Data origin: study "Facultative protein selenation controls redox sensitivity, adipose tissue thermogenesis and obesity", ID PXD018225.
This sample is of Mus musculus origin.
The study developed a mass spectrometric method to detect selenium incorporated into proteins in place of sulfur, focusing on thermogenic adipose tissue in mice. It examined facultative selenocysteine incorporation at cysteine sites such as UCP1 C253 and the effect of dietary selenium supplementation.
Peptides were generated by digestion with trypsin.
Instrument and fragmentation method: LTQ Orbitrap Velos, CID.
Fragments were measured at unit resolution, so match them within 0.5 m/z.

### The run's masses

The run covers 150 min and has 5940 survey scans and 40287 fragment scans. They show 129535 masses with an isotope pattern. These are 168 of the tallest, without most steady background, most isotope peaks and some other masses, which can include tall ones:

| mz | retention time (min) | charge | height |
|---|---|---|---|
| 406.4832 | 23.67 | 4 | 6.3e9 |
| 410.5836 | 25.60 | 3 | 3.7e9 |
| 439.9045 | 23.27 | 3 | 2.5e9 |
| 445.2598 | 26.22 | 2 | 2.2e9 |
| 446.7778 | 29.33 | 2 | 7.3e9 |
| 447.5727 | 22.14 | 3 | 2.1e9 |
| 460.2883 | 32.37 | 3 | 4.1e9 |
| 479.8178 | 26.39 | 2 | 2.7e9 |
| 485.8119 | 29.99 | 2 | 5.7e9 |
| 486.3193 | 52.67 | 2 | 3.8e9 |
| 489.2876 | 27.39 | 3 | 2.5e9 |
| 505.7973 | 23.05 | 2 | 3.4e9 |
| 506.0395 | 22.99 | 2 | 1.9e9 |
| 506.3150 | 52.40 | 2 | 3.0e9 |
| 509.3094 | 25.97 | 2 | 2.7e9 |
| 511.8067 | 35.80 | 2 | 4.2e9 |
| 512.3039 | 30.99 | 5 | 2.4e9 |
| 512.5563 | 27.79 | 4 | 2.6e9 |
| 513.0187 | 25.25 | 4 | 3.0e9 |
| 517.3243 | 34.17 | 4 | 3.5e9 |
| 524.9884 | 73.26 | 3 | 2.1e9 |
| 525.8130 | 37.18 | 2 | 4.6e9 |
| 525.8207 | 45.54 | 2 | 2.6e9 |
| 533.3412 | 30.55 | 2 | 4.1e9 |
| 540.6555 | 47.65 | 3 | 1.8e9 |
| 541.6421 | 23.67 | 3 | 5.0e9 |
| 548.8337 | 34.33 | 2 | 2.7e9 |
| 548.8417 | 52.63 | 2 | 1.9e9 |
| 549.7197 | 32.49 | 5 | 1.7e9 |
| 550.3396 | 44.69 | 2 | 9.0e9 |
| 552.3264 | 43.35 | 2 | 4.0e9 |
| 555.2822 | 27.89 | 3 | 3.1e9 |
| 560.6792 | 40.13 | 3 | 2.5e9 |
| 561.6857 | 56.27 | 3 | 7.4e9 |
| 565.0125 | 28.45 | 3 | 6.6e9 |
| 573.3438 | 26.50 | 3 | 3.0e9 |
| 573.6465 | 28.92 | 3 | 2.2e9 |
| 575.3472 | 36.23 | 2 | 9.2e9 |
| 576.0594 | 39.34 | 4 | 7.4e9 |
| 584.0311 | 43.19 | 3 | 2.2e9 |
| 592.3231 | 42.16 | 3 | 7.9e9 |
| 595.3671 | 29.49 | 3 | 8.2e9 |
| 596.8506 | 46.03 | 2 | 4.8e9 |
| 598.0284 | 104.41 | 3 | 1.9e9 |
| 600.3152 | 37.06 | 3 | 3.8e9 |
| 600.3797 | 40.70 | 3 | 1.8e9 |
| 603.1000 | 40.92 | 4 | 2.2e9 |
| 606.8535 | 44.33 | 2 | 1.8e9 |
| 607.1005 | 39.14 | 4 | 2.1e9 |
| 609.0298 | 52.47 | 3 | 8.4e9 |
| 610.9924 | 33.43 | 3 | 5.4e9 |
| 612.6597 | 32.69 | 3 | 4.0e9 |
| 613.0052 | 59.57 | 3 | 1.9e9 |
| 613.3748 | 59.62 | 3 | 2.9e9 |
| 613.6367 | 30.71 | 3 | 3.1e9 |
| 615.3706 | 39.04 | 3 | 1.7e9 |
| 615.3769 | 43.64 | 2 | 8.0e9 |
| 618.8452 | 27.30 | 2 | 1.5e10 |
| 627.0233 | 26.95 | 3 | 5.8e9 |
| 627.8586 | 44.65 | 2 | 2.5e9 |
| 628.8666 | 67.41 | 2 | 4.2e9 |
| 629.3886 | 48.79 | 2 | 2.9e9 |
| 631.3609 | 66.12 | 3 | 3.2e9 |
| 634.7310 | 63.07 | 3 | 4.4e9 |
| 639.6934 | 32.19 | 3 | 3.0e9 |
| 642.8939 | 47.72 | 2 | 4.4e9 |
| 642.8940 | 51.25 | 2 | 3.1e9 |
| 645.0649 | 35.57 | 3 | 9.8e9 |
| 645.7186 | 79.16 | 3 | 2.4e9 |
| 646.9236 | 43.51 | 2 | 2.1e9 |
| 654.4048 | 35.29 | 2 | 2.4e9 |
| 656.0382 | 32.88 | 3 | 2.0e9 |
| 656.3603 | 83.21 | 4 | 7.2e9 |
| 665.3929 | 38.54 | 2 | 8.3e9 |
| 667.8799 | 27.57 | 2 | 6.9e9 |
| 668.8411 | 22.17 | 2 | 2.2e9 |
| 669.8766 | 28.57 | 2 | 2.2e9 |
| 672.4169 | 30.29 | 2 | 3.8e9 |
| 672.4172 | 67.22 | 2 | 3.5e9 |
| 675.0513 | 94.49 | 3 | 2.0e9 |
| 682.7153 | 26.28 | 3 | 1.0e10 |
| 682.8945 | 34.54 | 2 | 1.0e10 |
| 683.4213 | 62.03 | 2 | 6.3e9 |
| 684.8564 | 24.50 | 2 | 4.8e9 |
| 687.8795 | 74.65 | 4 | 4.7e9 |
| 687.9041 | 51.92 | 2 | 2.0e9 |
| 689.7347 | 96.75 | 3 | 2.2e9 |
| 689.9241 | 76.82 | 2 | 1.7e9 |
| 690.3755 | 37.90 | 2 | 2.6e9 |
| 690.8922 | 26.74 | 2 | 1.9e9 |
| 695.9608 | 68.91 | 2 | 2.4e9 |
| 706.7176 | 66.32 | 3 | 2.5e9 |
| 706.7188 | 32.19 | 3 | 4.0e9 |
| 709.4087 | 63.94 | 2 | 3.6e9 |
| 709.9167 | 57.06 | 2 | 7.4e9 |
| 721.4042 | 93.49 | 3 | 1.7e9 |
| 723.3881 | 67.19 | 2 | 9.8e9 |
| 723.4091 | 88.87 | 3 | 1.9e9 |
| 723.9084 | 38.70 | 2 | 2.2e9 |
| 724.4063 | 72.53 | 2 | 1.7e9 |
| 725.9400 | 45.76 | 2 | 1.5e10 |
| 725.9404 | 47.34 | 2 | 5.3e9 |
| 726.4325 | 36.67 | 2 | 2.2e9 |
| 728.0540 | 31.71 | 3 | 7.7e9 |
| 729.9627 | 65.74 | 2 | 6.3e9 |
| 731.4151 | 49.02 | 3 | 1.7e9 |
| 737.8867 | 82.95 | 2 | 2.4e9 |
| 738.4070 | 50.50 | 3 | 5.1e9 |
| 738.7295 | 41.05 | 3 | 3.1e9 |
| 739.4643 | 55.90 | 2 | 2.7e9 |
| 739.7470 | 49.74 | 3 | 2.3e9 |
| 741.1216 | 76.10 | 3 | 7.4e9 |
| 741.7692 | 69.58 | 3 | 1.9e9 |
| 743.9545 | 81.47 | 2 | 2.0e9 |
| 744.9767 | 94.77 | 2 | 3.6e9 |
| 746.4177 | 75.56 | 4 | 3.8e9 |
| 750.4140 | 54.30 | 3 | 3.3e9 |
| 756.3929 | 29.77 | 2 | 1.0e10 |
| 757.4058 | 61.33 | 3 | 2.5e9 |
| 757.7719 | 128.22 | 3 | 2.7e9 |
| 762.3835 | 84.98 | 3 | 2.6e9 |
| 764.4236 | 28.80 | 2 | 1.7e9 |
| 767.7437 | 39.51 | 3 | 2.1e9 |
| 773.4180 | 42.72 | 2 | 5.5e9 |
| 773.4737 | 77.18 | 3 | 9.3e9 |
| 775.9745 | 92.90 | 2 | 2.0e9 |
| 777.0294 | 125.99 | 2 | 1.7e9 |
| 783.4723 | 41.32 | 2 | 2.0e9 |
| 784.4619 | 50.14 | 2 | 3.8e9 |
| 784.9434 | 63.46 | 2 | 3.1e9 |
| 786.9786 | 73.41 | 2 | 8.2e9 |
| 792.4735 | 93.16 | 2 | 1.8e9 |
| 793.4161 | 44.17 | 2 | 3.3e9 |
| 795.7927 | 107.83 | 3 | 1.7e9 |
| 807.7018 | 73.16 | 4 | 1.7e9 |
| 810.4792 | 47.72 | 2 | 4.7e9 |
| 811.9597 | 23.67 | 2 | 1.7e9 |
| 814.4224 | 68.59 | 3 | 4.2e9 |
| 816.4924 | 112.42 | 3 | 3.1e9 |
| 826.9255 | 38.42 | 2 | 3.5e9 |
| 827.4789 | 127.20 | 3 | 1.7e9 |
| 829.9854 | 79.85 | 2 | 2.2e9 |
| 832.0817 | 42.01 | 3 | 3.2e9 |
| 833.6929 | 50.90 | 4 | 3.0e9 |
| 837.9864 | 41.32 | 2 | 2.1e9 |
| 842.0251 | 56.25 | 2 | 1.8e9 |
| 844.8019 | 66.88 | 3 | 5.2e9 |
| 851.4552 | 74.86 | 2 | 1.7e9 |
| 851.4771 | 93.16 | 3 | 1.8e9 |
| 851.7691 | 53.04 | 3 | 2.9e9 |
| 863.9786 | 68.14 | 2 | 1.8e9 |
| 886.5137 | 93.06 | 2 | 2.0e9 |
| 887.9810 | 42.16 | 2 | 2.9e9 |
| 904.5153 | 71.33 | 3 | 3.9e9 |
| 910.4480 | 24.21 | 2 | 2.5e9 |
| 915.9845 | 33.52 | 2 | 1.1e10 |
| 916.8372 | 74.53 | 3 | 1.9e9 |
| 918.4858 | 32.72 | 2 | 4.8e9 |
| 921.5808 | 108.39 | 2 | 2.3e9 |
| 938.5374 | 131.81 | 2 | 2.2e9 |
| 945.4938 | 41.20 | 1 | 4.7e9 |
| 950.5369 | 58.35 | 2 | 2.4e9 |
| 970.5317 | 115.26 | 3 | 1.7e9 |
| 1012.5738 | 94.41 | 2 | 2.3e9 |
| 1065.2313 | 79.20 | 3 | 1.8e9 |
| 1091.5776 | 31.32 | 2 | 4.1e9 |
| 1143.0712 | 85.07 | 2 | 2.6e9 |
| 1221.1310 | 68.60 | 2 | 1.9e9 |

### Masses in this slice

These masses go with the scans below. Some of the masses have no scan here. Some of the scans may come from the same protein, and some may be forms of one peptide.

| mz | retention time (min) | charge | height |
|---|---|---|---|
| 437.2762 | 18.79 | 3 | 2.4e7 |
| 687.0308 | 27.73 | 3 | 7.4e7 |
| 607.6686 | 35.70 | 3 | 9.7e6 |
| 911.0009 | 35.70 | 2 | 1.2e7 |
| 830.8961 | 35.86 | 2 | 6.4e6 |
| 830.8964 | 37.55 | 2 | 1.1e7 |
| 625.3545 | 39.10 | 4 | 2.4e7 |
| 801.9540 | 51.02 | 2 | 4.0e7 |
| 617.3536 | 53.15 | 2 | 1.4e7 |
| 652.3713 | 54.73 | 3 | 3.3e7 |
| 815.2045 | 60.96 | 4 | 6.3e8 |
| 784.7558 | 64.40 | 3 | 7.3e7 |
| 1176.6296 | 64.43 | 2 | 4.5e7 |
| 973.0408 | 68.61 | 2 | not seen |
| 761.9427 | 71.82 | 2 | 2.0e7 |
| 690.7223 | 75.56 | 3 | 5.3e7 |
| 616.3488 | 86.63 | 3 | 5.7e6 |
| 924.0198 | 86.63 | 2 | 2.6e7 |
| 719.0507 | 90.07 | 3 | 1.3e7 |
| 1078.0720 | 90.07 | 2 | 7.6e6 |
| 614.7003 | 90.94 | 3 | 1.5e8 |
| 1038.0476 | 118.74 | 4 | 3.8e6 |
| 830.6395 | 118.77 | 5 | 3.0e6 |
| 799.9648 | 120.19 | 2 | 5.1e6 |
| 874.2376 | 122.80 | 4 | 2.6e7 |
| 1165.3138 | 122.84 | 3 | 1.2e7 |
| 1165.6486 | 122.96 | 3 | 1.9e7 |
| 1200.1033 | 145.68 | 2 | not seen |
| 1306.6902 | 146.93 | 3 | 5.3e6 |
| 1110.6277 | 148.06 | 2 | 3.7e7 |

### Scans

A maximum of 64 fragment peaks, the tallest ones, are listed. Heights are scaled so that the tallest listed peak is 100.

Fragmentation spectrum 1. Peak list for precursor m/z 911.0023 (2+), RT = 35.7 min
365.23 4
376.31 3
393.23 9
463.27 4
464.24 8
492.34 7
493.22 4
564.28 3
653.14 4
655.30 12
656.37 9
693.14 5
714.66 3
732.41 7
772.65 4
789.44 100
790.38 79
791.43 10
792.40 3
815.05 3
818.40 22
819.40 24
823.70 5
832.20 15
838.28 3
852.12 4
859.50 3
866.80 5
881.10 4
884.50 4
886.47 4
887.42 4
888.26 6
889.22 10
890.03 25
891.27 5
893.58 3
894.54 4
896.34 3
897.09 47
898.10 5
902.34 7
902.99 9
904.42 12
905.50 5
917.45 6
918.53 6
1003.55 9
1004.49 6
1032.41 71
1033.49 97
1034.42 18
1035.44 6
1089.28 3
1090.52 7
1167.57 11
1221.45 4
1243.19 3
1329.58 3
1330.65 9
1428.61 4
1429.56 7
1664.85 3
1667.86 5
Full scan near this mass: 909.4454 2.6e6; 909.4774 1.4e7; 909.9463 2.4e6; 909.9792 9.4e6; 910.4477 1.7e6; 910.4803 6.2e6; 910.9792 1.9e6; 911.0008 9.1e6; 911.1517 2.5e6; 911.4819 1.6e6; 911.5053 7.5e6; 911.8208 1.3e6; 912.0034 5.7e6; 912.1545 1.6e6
Fragment ions: y1 +K(tmt) = 376.31, y2 +S = 463.27, y3 +T = 564.28, y5 +PA = 732.41, y6 +G = 789.44, y7 +N(deam) = 904.42, y8 +V = 1003.55, y10 +YY = 1329.58, b1 +(tmt)-Y = 393.23, b2 +V = 492.34, b3 +Y = 655.30, b4 +Y = 818.40, b5 +V = 917.45, b6 +N(deam) = 1032.41, y7-H2O = 886.47, y7-NH3 = 887.42, b11-NH3 = 1428.61, a1 = 365.23, a2 = 464.24, a10 = 1330.65, y7 13C = 905.50
Peptide matches: {"(tmt)-YVYYVN(deam)GPATSK(tmt)": 0.99}
Protein: Dihydroxyacetone phosphate acyltransferase (Gnpat, P98192)

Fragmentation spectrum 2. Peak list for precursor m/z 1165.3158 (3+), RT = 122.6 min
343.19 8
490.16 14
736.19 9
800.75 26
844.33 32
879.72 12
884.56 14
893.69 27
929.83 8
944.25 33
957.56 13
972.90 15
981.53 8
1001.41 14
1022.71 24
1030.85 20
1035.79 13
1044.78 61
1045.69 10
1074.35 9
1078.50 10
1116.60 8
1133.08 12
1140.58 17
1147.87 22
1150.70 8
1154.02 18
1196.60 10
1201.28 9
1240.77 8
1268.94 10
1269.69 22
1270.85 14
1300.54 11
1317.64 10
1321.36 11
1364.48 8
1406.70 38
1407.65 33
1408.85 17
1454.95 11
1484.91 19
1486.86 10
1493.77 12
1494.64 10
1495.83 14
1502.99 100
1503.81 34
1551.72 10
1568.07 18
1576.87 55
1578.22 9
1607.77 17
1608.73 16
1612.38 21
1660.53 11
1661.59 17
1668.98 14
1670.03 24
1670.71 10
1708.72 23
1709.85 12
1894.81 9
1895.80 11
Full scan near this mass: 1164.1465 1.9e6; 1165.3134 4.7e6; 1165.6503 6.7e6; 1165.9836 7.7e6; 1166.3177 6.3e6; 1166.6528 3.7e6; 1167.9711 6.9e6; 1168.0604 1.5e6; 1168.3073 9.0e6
Fragment ions: y8 = 981.53, y10 +TN = 1196.60, y12 +PL = 1406.70, y13 +S = 1493.77, y15 +GG = 1607.77, y16 +T = 1708.72, y18 +SV = 1894.81, y21^2 +K(tmt)VE = 1240.77, y26^2 = 1502.99, b2 +(tmt)-LF = 490.16, b6 = 957.56, b9^2 +GK(tmt)V = 736.19, b10^2 +E = 800.75, b11^2 +S = 844.33, b12^2 +V = 893.69, b13^2 +T = 944.25, b14^2 +G = 972.90, b15^2 +G = 1001.41, b16^2 +S = 1044.78, b21^2 = 1321.36, b26^2 = 1612.38, b27^2 +P = 1660.53, y9-NH3 = 1078.50, b11-H2O = 1668.98, b16-H2O^2 = 1035.79, b18-H2O^2 = 1140.58, y3 or b1 = 343.19, y12 13C = 1407.65, y13 13C = 1494.64, y15 13C = 1608.73, y16 13C = 1709.85, y18 13C = 1895.80
Peptide matches: {"(tmt)-LFPQLEGK(tmt)VESVTGGSPLTNQYYLAAPR": 0.99}
Protein: All-trans-retinol 13,14-reductase (Retsat, Q64FW2)

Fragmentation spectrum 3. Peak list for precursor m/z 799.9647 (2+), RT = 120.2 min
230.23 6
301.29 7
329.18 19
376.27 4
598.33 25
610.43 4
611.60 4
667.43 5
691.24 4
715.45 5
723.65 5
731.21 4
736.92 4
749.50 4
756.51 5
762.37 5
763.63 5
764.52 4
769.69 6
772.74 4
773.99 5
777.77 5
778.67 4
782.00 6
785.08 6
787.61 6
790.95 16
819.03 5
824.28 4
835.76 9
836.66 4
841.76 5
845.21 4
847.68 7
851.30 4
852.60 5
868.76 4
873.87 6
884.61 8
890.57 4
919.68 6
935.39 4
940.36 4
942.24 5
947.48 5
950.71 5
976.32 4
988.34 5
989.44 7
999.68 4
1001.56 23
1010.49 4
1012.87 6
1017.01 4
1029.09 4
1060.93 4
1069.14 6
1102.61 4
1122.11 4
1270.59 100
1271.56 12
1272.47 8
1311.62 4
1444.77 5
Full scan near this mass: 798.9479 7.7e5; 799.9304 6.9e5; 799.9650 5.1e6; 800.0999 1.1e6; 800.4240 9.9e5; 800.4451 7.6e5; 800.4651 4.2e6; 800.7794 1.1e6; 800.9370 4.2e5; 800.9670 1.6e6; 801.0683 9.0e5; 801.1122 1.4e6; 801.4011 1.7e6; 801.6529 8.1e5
Fragment ions: y4 = 598.33, y7 +IYD = 989.44, y8 +I = 1102.61, y10 +PA = 1270.59, b1 +(tmt)-V = 329.18, b4 +PAI = 610.43, b7 +IYD = 1001.56, b9 +FY = 1311.62, a1 = 301.29, precursor-H2O^2 = 790.95, y10 13C = 1271.56
Peptide matches: {"(tmt)-VPAIIYDFYLR": 0.99}
Protein: Fatty acyl-CoA reductase 2 (Far2, Q7TNT2)

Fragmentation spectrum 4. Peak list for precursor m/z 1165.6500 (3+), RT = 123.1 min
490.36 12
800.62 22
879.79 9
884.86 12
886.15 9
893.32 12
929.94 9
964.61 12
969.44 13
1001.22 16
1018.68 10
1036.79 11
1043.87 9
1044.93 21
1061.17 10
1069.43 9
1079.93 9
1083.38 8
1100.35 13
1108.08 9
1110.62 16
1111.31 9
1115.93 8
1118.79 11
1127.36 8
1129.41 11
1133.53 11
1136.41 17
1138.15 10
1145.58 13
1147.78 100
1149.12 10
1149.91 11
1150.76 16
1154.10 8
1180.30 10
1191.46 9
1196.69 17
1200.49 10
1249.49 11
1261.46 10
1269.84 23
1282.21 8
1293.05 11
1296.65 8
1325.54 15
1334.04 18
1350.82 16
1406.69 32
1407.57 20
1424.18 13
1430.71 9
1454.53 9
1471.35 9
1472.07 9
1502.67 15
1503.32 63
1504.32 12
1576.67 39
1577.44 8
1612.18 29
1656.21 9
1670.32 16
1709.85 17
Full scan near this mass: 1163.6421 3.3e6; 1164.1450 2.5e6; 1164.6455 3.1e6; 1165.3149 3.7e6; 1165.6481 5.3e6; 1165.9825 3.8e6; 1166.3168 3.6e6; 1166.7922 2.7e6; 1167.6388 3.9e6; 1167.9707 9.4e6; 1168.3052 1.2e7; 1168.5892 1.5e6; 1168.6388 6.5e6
Fragment ions: y10 = 1196.69, y12 +PL = 1406.69, y23^2 = 1334.04, y25^2 +QL = 1454.53, y26^2 +P = 1502.67, b2 +(tmt)-LF = 490.36, b15^2 = 1001.22, b16^2 +S = 1044.93, b18^2 +PL = 1149.91, b19^2 +T = 1200.49, b26^2 = 1612.18, b10^2 or a5 = 800.62, y27^2 or b25^2 = 1576.67, y12 13C = 1407.57
Peptide matches: {"(tmt)-LFPQLEGK(tmt)VESVTGGSPLTNQYYLAAPR at M+1": 0.75, "(tmt)-LFPQLEGK(tmt)VESVTGGSPLTN(deam)QYYLAAPR": 0.05}
The 1 Da shift has two readings: isotope or deamidation.
Protein: All-trans-retinol 13,14-reductase (Retsat, Q64FW2), if the peptide is right

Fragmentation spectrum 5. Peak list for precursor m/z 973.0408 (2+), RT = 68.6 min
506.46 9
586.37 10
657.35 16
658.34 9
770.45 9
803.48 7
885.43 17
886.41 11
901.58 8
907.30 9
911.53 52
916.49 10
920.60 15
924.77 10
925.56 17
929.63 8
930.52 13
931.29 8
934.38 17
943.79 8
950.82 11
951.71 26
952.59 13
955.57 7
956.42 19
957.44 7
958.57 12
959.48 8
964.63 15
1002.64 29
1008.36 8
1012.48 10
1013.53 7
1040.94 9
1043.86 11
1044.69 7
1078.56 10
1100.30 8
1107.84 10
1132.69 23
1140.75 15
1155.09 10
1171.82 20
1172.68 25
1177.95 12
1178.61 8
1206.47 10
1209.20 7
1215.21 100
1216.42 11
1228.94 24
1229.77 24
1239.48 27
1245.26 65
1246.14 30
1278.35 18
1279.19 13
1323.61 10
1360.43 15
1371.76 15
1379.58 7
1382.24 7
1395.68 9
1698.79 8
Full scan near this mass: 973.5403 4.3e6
Fragment ions: none
Peptide matches: no reliable match

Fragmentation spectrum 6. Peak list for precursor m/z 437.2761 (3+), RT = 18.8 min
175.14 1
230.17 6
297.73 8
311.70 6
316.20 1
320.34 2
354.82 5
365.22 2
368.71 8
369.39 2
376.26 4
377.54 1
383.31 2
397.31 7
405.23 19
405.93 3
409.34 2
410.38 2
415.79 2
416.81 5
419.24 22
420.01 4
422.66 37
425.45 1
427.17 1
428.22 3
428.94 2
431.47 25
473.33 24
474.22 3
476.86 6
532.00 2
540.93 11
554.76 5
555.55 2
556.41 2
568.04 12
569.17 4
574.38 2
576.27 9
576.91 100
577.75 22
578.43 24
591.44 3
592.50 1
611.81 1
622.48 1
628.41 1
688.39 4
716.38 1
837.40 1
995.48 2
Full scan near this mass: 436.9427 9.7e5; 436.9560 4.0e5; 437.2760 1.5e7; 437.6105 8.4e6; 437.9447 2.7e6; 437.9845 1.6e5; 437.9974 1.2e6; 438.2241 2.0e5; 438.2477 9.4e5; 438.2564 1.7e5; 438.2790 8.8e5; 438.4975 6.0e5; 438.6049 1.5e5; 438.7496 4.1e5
Fragment ions: none
Peptide matches: none found

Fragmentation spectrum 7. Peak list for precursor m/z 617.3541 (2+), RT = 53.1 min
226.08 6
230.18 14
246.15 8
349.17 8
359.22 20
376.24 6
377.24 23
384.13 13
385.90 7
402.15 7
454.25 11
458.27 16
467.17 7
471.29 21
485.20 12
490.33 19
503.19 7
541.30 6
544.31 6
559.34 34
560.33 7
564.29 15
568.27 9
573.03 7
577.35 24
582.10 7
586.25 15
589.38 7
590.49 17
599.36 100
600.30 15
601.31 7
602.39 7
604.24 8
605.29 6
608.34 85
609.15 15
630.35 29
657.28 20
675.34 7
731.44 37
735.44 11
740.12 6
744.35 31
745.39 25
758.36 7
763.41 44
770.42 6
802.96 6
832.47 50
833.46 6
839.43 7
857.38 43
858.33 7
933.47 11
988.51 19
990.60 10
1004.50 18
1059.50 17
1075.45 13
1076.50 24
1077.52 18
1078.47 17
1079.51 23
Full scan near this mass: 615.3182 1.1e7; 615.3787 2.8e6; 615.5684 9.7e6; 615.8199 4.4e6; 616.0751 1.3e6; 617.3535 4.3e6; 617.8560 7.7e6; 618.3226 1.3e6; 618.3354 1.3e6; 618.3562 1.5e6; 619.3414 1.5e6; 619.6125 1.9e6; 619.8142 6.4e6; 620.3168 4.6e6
Fragment ions: y2 +AR = 246.15, y4 +PQ = 471.29, y5 +W = 657.28, y6 +S = 744.35, y7 +L = 857.38, b1 +(tmt)-F = 377.24, b2 +L = 490.33, b3 +S = 577.35, b4 +W = 763.41, b6 +PQ = 988.51, b7 +A = 1059.50, y4-NH3 = 454.25, y7-H2O = 839.43, b3-H2O = 559.34, a1 = 349.17, a4 = 735.44, a5 = 832.47, precursor-H2O^2 = 608.34, y7 13C = 858.33
Peptide matches: {"(tmt)-FLSWPQAR": 0.99}
Protein: Transmembrane protein 176B (Tmem176b, Q9R1Q6)

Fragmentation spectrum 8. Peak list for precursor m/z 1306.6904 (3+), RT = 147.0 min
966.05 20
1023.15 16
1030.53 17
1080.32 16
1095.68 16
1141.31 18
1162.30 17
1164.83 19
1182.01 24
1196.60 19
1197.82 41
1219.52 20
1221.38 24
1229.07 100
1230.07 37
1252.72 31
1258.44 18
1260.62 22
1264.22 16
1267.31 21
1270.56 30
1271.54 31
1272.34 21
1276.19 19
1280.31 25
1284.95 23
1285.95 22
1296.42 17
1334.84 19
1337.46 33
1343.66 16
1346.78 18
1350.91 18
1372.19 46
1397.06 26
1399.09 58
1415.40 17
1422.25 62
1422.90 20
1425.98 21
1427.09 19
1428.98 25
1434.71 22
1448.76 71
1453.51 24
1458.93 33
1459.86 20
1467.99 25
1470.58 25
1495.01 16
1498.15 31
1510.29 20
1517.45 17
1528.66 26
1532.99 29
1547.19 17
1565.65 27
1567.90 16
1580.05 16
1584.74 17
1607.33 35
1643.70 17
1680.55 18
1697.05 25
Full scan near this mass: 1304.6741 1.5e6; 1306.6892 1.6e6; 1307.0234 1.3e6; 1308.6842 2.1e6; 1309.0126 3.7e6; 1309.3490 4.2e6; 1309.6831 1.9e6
Fragment ions: none
Peptide matches: unidentified

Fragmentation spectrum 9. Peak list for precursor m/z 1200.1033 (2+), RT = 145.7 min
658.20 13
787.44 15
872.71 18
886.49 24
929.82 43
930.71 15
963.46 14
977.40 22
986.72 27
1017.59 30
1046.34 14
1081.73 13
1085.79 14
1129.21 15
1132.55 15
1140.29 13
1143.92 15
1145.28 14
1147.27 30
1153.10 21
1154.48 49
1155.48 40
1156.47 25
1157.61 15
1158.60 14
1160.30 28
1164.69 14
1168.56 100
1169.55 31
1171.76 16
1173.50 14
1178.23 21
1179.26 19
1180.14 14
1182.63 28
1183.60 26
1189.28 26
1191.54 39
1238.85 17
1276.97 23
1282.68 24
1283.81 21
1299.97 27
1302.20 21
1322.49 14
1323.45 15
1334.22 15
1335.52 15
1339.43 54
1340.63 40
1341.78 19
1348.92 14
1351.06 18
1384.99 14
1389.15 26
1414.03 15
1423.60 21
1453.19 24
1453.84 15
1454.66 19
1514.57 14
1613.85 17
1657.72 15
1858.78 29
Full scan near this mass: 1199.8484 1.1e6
Fragment ions: y5 = 658.20, y6 +E = 787.44, y7 +V = 886.49, y8 +M = 1017.59, y9 +H = 1154.48, y10 +Q = 1282.68, y11 +G = 1339.43, y15^2 = 872.71, y17^2 +GG = 929.82, precursor-H2O^2 = 1191.54, y9 13C = 1155.48, y10 13C = 1283.81, y11 13C = 1340.63
Peptide matches: {"C(nem)TVIGGSGFLGQHMVEQLLER": 0.99}
Protein: Sterol-4-alpha-carboxylate 3-dehydrogenase, decarboxylating (Nsdhl, Q9R1J0)

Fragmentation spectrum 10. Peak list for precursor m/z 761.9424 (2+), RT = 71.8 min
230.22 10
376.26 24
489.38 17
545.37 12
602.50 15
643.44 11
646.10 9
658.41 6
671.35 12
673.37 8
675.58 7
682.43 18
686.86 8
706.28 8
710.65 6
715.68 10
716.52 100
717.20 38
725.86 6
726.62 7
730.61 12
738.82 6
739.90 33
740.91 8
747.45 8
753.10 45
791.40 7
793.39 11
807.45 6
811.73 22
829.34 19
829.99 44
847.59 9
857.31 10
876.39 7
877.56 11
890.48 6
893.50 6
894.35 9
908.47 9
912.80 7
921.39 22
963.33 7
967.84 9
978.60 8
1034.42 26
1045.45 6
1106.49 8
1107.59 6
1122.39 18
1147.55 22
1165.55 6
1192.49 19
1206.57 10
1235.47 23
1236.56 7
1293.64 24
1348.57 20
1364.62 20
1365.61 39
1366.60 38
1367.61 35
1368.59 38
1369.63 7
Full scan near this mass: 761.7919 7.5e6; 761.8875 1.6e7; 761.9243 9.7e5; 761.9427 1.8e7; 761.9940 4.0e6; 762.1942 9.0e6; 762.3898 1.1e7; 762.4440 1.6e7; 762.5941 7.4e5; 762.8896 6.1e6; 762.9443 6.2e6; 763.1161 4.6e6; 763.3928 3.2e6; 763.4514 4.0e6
Fragment ions: y1 +K(tmt) = 376.26, y2 +L = 489.38, y3 +L = 602.50, y4 +Q = 730.61, y5 +F = 877.56, y6 +T = 978.60, y7 +C(nem) = 1206.57, b2 +(tmt)-SC(nem) = 545.37, b4 +TF = 793.39, b5 +Q = 921.39, b6 +L = 1034.42, b7 +L = 1147.55, a5 = 893.50, precursor-H2O^2 = 753.10
Peptide matches: {"(tmt)-SC(nem)TFQLLK(tmt)": 0.99}
Protein: Myotubularin-related protein 5 (Sbf1, Q6ZPE2)

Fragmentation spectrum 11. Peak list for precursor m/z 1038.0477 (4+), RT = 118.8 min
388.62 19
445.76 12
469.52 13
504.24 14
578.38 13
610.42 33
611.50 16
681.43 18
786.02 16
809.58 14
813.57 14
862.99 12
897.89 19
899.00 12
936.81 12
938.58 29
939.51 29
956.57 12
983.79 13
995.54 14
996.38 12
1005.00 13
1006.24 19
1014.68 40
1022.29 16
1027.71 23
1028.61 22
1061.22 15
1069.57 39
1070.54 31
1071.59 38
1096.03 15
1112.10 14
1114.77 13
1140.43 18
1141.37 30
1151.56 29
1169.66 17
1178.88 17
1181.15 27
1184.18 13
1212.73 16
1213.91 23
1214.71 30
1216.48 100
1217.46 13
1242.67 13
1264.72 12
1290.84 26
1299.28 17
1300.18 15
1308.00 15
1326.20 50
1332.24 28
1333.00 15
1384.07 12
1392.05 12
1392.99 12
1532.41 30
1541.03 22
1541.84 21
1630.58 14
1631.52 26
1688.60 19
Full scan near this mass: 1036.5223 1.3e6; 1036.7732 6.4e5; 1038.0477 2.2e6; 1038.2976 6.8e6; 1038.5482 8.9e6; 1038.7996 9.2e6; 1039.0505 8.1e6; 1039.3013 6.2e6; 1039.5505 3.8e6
Fragment ions: y4 = 504.24, y7^2 +DRD = 445.76, y18^2 = 1061.22, y20^3 +YA = 786.02, y21^2 +E = 1242.67, y22^2 +L = 1299.28, y27^2 = 1541.03, y27^3 = 1027.71, b4 = 610.42, b5 +A = 681.43, b6 +Q = 809.58, b7 +E = 938.58, b8 +M = 1069.57, b17^2 = 1014.68, b20^2 +LPQ = 1184.18, b28^2 = 1630.58, b17-H2O^2 = 1006.24, y26^3 or y17-H2O^2 = 995.54, b18^2 or y28^3 = 1071.59, b4 13C = 611.50, b8 13C = 1070.54
Peptide matches: {"(tmt)-GPLLAQEMPTVSVLEYALPQRPLQGPEDDRDLSER": 0.99}
Protein: Protein PAT1 homolog 1 (Patl1, Q3TC46)

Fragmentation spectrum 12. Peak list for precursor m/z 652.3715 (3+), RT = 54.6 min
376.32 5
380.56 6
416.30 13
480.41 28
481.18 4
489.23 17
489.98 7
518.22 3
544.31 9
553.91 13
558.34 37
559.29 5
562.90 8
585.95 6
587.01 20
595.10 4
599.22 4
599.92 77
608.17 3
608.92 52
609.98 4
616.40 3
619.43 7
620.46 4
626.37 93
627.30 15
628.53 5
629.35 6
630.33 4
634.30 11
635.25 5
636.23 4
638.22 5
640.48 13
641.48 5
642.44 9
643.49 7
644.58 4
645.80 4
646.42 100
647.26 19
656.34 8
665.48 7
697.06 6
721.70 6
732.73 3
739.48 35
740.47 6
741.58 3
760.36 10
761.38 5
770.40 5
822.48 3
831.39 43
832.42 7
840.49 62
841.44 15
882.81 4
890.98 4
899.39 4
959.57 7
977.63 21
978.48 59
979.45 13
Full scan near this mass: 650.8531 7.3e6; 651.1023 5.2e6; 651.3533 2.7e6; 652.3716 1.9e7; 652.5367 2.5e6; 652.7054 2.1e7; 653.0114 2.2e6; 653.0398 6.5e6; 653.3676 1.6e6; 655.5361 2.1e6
Fragment ions: y3 +IQR = 416.30, y5 +PL = 626.37, y6 +I = 739.48, y7 +T = 840.49, y8 +H = 977.63, y8^2 = 489.23, y9^2 +F = 562.90, b4 = 518.22, b6 +EI = 760.36, b7 +A = 831.39, b8 +F = 978.48, b9^2 +H = 558.34, b10^2 +T = 608.92, b13^2 +IPL = 770.40, b15^2 +IQ = 890.98, y7-H2O = 822.48, y9-H2O^2 = 553.91, b10-H2O^2 = 599.92, b11-H2O^2 = 656.34, precursor-H2O^3 = 646.42, y5 13C = 627.30, y6 13C = 740.47, b7 13C = 832.42, y7 13C = 841.44, b8 13C = 979.45
Peptide matches: {"(tmt)-GGSSEIAFHTIPLIQR": 0.99}
Protein: All-trans-retinol 13,14-reductase (Retsat, Q64FW2)

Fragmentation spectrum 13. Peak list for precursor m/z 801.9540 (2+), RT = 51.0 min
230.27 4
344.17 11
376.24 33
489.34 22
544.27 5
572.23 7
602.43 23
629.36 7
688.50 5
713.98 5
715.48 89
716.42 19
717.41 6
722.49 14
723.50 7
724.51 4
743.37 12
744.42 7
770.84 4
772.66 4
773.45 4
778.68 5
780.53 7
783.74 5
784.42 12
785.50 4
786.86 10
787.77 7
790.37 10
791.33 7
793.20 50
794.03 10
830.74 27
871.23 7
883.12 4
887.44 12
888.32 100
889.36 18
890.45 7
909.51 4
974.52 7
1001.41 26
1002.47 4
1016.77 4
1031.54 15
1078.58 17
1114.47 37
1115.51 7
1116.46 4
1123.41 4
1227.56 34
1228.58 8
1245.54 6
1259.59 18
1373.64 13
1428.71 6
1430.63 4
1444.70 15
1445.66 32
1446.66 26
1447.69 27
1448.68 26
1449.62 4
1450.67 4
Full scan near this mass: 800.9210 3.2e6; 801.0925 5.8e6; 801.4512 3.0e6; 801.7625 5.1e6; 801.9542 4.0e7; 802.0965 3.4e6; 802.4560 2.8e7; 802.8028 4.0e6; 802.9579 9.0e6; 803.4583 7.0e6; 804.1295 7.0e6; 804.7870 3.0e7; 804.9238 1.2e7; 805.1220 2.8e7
Fragment ions: y1 +K(tmt) = 376.24, y2 +L = 489.34, y3 +L = 602.43, y4 +I = 715.48, y6 +GD = 887.44, y7 +S = 974.52, y8 +G = 1031.54, y9 +C(nem) = 1259.59, b1 +(tmt)-N = 344.17, b2 +C(nem) = 572.23, b3 +G = 629.36, b5 +SG = 773.45, b6 +D = 888.32, b7 +I = 1001.41, b8 +L = 1114.47, b9 +L = 1227.56, b6-NH3 = 871.23, a2 = 544.27, precursor-H2O^2 = 793.20, b6 13C = 889.36, b7 13C = 1002.47, b8 13C = 1115.51, b9 13C = 1228.58
Peptide matches: {"(tmt)-NC(nem)GSGDILLK(tmt)": 0.99}
Protein: Protein Njmu-R1 (Q9CYI0)

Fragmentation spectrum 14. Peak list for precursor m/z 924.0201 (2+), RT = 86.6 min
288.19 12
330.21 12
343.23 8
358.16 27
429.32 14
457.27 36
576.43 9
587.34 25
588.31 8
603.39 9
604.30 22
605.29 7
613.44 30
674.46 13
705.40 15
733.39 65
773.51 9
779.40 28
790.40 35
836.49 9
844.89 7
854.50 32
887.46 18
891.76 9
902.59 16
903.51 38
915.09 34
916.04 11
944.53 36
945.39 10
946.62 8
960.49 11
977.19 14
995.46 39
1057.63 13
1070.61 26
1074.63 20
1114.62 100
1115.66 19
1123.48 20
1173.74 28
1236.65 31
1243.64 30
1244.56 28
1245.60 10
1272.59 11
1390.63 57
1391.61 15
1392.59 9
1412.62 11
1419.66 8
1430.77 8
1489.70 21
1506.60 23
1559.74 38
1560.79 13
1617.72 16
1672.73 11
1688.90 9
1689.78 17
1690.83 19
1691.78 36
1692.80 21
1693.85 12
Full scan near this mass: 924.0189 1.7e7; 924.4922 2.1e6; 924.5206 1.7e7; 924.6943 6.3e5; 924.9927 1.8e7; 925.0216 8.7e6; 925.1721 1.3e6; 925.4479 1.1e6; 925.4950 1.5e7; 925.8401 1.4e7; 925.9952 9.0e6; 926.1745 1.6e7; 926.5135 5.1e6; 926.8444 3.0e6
Fragment ions: y2 +LR = 288.19, y5 +SVE = 603.39, y6 +A = 674.46, y7 +V = 773.51, y8 +N = 887.46, y9 +G = 944.53, y10 +L = 1057.63, y11 +G = 1114.62, y12 +E = 1243.64, y13 +F = 1390.63, y14 +V = 1489.70, y15 +A = 1560.79, b2 +(tmt)-GA = 358.16, b3 +V = 457.27, b4 +F = 604.30, b5 +E = 733.39, b6 +G = 790.40, b7 +L = 903.51, b8 +G = 960.49, b9 +N = 1074.63, b10 +V = 1173.74, b13 +ASV = 1430.77, b14 +E = 1559.74, y12-H2O^2 = 613.44, a2 = 330.21, a3 = 429.32, a4 = 576.43, a5 = 705.40, precursor-H2O^2 = 915.09, b4 13C = 605.29, y9 13C = 945.39, y11 13C = 1115.66, y13 13C = 1391.61
Peptide matches: {"(tmt)-GAVFEGLGNVASVELR": 0.99}
Protein: Protein Njmu-R1 (Q9CYI0)

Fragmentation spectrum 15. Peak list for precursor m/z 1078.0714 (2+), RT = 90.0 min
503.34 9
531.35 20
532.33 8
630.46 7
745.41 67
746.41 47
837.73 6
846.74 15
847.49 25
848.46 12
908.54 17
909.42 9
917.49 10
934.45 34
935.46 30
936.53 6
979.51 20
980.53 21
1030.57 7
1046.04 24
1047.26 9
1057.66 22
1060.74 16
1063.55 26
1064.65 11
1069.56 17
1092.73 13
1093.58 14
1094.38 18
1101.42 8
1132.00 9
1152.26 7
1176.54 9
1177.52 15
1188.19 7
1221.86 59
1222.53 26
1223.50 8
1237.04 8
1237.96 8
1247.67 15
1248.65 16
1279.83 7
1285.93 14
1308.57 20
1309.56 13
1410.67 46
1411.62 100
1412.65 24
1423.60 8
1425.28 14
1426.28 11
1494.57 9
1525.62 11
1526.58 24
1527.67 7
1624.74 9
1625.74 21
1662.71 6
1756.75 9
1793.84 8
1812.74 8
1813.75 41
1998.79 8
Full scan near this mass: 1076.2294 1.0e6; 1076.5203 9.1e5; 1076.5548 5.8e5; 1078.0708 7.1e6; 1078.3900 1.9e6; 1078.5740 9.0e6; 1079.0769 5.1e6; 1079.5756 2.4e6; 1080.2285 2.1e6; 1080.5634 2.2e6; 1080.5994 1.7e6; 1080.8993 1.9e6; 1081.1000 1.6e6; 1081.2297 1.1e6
Fragment ions: y9 = 847.49, y10 +S = 934.45, y11 +E = 1063.55, y12 +L = 1176.54, y13 +A = 1247.67, y14 +Y = 1410.67, y15 +D = 1525.62, y16 +V = 1624.74, y18 +GM = 1812.74, b3 +(tmt)-IGM = 531.35, b4 +V = 630.46, b5 +D = 745.41, b6 +Y = 908.54, b7 +A = 979.51, b8 +L = 1092.73, b10 +ES = 1308.57, y10-NH3 = 917.49, a3 = 503.34, b3 13C = 532.33, y9 13C = 848.46, b6 13C = 909.42, b10 13C = 1309.56
Peptide matches: {"(tmt)-IGMVDYALESGGASVISTR": 0.99}
Protein: SUN domain-containing protein 2 (Sun2, Q8BJS4)

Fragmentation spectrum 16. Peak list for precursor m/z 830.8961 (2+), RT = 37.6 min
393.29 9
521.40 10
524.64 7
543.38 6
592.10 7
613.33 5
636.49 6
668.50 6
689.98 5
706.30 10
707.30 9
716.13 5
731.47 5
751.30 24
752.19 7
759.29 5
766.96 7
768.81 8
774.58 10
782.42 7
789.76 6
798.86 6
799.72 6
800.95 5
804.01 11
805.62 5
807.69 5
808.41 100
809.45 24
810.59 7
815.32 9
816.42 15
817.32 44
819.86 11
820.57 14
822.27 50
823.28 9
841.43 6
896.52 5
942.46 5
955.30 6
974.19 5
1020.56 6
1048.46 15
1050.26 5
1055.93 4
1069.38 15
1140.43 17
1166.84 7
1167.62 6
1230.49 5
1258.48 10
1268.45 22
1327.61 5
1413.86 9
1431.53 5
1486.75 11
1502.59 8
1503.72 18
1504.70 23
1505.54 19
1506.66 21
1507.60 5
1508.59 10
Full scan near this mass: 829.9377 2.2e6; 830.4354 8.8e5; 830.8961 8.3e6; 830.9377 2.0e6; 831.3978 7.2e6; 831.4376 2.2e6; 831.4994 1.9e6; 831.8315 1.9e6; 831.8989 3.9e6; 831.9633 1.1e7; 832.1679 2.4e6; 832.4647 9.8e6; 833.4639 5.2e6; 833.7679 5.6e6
Fragment ions: y4 = 613.33, y5 +C(nem) = 841.43, y6 +N = 955.30, y7 +N = 1069.38, y8 +A = 1140.43, y9 +Q = 1268.45, b1 +(tmt)-Y = 393.29, b2 +Q = 521.40, b3 +A = 592.10, b4 +N = 706.30, b5 +N = 820.57, b6 +C(nem) = 1048.46, b8 +PI = 1258.48, b9 +C(nem) = 1486.75, a8 = 1230.49, precursor-H2O^2 = 822.27
Peptide matches: {"(tmt)-YQANNC(nem)PIC(nem)R": 0.99}
Protein: E3 ubiquitin-protein ligase MGRN1 (Mgrn1, Q9D074) (or a close relative)

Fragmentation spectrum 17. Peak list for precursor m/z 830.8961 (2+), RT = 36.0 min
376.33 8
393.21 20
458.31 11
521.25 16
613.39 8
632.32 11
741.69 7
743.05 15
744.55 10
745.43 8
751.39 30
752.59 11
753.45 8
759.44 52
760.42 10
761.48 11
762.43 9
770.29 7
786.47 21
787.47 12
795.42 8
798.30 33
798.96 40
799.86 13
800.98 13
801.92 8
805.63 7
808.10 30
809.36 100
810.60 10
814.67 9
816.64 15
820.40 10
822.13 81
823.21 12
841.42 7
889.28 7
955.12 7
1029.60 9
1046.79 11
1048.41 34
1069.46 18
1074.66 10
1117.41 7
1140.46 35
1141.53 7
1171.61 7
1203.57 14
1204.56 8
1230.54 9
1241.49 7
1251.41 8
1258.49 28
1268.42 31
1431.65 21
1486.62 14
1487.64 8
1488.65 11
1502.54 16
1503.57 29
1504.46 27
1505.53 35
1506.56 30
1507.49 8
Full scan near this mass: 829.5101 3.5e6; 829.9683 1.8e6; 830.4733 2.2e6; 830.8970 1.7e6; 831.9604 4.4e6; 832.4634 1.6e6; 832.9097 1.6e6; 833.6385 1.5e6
The same precursor as scan 16, but 2 min earlier. Recurring here: scan 16's b6, b8, b9, y4, y5, y7, y8 and y9.
Fragment ions: y4 = 613.39, y5 +C(nem) = 841.42, y7 +NN = 1069.46, y8 +A = 1140.46, y9 +Q = 1268.42, b1 +(tmt)-Y = 393.21, b2 +Q = 521.25, b5 +ANN = 820.40, b6 +C(nem) = 1048.41, b8 +PI = 1258.49, b9 +C(nem) = 1486.62, b8-NH3 = 1241.49, a7 = 1117.41, a8 = 1230.54, precursor-H2O^2 = 822.13, y8 13C = 1141.53, b9 13C = 1487.64
Peptide matches: {"(tmt)-YQANNC(nem)PIC(nem)R": 0.99}
Protein: E3 ubiquitin-protein ligase MGRN1 (Mgrn1, Q9D074) (or a close relative)

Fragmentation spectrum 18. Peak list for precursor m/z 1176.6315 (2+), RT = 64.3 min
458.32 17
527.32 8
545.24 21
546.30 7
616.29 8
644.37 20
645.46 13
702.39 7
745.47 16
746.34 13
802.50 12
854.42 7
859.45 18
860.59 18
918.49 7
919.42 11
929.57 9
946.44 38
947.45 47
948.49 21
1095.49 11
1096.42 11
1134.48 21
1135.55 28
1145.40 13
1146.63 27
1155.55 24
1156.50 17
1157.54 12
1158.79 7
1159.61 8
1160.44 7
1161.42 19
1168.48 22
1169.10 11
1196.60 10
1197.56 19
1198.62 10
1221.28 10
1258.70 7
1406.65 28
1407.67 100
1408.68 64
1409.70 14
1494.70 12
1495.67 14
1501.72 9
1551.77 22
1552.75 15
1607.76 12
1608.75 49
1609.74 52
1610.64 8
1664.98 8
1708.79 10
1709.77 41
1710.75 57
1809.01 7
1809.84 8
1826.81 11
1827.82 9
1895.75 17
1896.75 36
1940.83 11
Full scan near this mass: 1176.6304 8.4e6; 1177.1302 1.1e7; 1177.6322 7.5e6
Compared with scan 2, this peptide measures about 1141.68 Da lighter. The peaks in common include that scan's y10, y12, y15 and y16.
Fragment ions: y9 = 1095.49, y10 +T = 1196.60, y12 +PL = 1406.65, y15 +GGS = 1607.76, y16 +T = 1708.79, b2 +(tmt)-VE = 458.32, b3 +S = 545.24, b4 +V = 644.37, b5 +T = 745.47, b6 +G = 802.50, b7 +G = 859.45, b8 +S = 946.44, b15-NH3 = 1809.01, a4 = 616.29, a8 = 918.49, b3 13C = 546.30, b15-NH3 13C = 1809.84
Peptide matches: {"(tmt)-VESVTGGSPLTNQYYLAAPR": 0.99}
Protein: All-trans-retinol 13,14-reductase (Retsat, Q64FW2)

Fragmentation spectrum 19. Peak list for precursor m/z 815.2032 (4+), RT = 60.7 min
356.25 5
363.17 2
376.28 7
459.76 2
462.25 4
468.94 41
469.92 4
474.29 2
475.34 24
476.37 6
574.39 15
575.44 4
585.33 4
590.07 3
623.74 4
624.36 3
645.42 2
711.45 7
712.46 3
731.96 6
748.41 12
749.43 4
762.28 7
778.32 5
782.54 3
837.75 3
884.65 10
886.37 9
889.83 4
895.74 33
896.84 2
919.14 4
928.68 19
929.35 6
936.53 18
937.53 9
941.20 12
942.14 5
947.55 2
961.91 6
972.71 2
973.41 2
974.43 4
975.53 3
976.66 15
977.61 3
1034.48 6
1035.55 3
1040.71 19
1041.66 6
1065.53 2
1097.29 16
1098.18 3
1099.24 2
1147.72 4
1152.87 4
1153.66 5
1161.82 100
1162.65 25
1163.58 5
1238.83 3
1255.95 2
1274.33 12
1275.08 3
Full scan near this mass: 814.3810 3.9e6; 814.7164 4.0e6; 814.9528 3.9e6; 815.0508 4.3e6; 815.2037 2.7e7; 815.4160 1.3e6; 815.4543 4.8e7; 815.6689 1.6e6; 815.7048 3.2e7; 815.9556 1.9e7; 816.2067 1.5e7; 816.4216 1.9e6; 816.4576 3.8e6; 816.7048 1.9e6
Fragment ions: none
Peptide matches: no reliable match

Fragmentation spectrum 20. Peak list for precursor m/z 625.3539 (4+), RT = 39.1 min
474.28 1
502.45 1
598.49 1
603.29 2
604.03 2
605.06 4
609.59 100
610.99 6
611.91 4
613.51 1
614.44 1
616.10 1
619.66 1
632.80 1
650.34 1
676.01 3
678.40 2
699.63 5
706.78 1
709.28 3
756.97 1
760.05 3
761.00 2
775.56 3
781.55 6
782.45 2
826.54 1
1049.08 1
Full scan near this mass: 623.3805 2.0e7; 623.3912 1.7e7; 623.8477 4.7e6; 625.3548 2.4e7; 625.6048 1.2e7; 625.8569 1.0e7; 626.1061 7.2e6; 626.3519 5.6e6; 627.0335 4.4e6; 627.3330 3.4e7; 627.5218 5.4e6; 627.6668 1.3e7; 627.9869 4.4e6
Fragment ions: b13^3 = 676.01, b14^3 +A = 699.63, b16^3 +VE = 775.56
Peptide matches: {"(tmt)-K(tmt)LFGYRPLVTM(ox)DEAVER": 0.70, "(tmt)-QPVGVAAIITPWNFPSAMITR": 0.05}
More than one sequence is compatible with the scan.
Protein: Sterol-4-alpha-carboxylate 3-dehydrogenase, decarboxylating (Nsdhl, Q9R1J0), if the peptide is right

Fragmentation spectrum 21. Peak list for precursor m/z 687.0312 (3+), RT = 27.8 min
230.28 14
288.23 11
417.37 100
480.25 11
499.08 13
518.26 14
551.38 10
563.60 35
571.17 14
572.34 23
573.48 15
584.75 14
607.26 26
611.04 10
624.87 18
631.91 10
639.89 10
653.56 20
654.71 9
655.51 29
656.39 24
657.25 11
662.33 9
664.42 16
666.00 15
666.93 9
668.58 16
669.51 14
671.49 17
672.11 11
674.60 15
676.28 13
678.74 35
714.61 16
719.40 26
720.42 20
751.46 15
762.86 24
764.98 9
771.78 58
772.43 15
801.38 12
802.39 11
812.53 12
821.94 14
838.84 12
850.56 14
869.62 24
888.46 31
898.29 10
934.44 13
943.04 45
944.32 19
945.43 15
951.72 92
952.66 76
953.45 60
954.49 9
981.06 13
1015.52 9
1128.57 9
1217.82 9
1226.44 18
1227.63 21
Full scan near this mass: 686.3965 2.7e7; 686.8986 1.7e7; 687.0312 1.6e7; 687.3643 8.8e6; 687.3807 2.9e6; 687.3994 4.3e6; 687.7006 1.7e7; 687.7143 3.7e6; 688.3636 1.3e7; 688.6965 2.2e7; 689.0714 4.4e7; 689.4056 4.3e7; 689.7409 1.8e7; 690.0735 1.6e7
Fragment ions: y4 = 518.26, y6 +SN = 719.40, y8 +SQ = 934.44, y10 +YE = 1226.44, b3^2 +(tmt)-MK(tmt)D = 417.37, b4^2 +Y = 499.08, b5^2 +E = 563.60, b6^2 +S = 607.26, b8^2 +QS = 714.61, b9^2 +N = 771.78, b11^2 +PV = 869.62, b12^2 +F = 943.04
Peptide matches: {"(tmt)-MK(tmt)DYESQSNPVFR": 0.99}
Protein: Chloride channel CLIC-like protein 1 (Clcc1, Q99LI2)

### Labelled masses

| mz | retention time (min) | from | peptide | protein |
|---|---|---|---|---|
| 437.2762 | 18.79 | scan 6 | unknown | - |
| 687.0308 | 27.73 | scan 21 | (tmt)-MK(tmt)DYESQSNPVFR | Clcc1 |
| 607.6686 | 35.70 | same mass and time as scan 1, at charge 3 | (tmt)-YVYYVN(deam)GPATSK(tmt) | Gnpat |
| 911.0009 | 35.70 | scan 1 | (tmt)-YVYYVN(deam)GPATSK(tmt) | Gnpat |
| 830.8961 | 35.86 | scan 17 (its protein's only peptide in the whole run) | (tmt)-YQANNC(nem)PIC(nem)R | Mgrn1 (or a close relative) (rests on one peptide) |
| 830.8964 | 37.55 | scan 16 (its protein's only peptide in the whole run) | (tmt)-YQANNC(nem)PIC(nem)R | Mgrn1 (or a close relative) (rests on one peptide) |
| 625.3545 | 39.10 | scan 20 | (tmt)-K(tmt)LFGYRPLVTM(ox)DEAVER (uncertain) | Nsdhl, if the peptide is right |
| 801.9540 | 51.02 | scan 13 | (tmt)-NC(nem)GSGDILLK(tmt) | Protein Njmu-R1 (Q9CYI0) |
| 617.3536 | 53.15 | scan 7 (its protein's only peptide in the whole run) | (tmt)-FLSWPQAR | Tmem176b (rests on one peptide) |
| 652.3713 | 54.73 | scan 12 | (tmt)-GGSSEIAFHTIPLIQR | Retsat |
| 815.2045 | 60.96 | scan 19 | unknown | - |
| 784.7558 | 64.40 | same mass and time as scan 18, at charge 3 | (tmt)-VESVTGGSPLTNQYYLAAPR | Retsat |
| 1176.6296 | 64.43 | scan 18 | (tmt)-VESVTGGSPLTNQYYLAAPR | Retsat |
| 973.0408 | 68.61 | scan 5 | unknown | - |
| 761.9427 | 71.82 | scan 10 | (tmt)-SC(nem)TFQLLK(tmt) | Sbf1 |
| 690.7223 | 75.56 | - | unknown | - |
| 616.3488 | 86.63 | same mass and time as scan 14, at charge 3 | (tmt)-GAVFEGLGNVASVELR | Protein Njmu-R1 (Q9CYI0) |
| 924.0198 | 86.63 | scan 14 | (tmt)-GAVFEGLGNVASVELR | Protein Njmu-R1 (Q9CYI0) |
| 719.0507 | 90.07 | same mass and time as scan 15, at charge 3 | (tmt)-IGMVDYALESGGASVISTR | Sun2 |
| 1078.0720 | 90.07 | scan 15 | (tmt)-IGMVDYALESGGASVISTR | Sun2 |
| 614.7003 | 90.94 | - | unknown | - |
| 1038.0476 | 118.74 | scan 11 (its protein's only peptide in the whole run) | (tmt)-GPLLAQEMPTVSVLEYALPQRPLQGPEDDRDLSER | Patl1 (rests on one peptide) |
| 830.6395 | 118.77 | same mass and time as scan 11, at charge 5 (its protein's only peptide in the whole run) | (tmt)-GPLLAQEMPTVSVLEYALPQRPLQGPEDDRDLSER | Patl1 (rests on one peptide) |
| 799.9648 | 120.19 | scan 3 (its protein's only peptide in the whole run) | (tmt)-VPAIIYDFYLR | Far2 (rests on one peptide) |
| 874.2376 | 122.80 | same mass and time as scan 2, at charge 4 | (tmt)-LFPQLEGK(tmt)VESVTGGSPLTNQYYLAAPR | Retsat |
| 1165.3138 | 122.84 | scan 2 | (tmt)-LFPQLEGK(tmt)VESVTGGSPLTNQYYLAAPR | Retsat |
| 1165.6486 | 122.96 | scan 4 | (tmt)-LFPQLEGK(tmt)VESVTGGSPLTNQYYLAAPR at M+1 (uncertain) | Retsat, if the peptide is right |
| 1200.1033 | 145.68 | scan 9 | C(nem)TVIGGSGFLGQHMVEQLLER | Nsdhl |
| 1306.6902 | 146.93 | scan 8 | unknown | - |
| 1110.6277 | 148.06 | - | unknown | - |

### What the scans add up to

- Scans 2, 12 and 18: 3 peptides of All-trans-retinol 13,14-reductase (Retsat, Q64FW2). These scans cover residues 293-308 and 503-530 of its 609 residues. Scan 4 may belong here too.
- Scans 13 and 14: 2 peptides of Protein Njmu-R1 (Q9CYI0). These scans cover residues 101-116 and 356-365 of its 393 residues.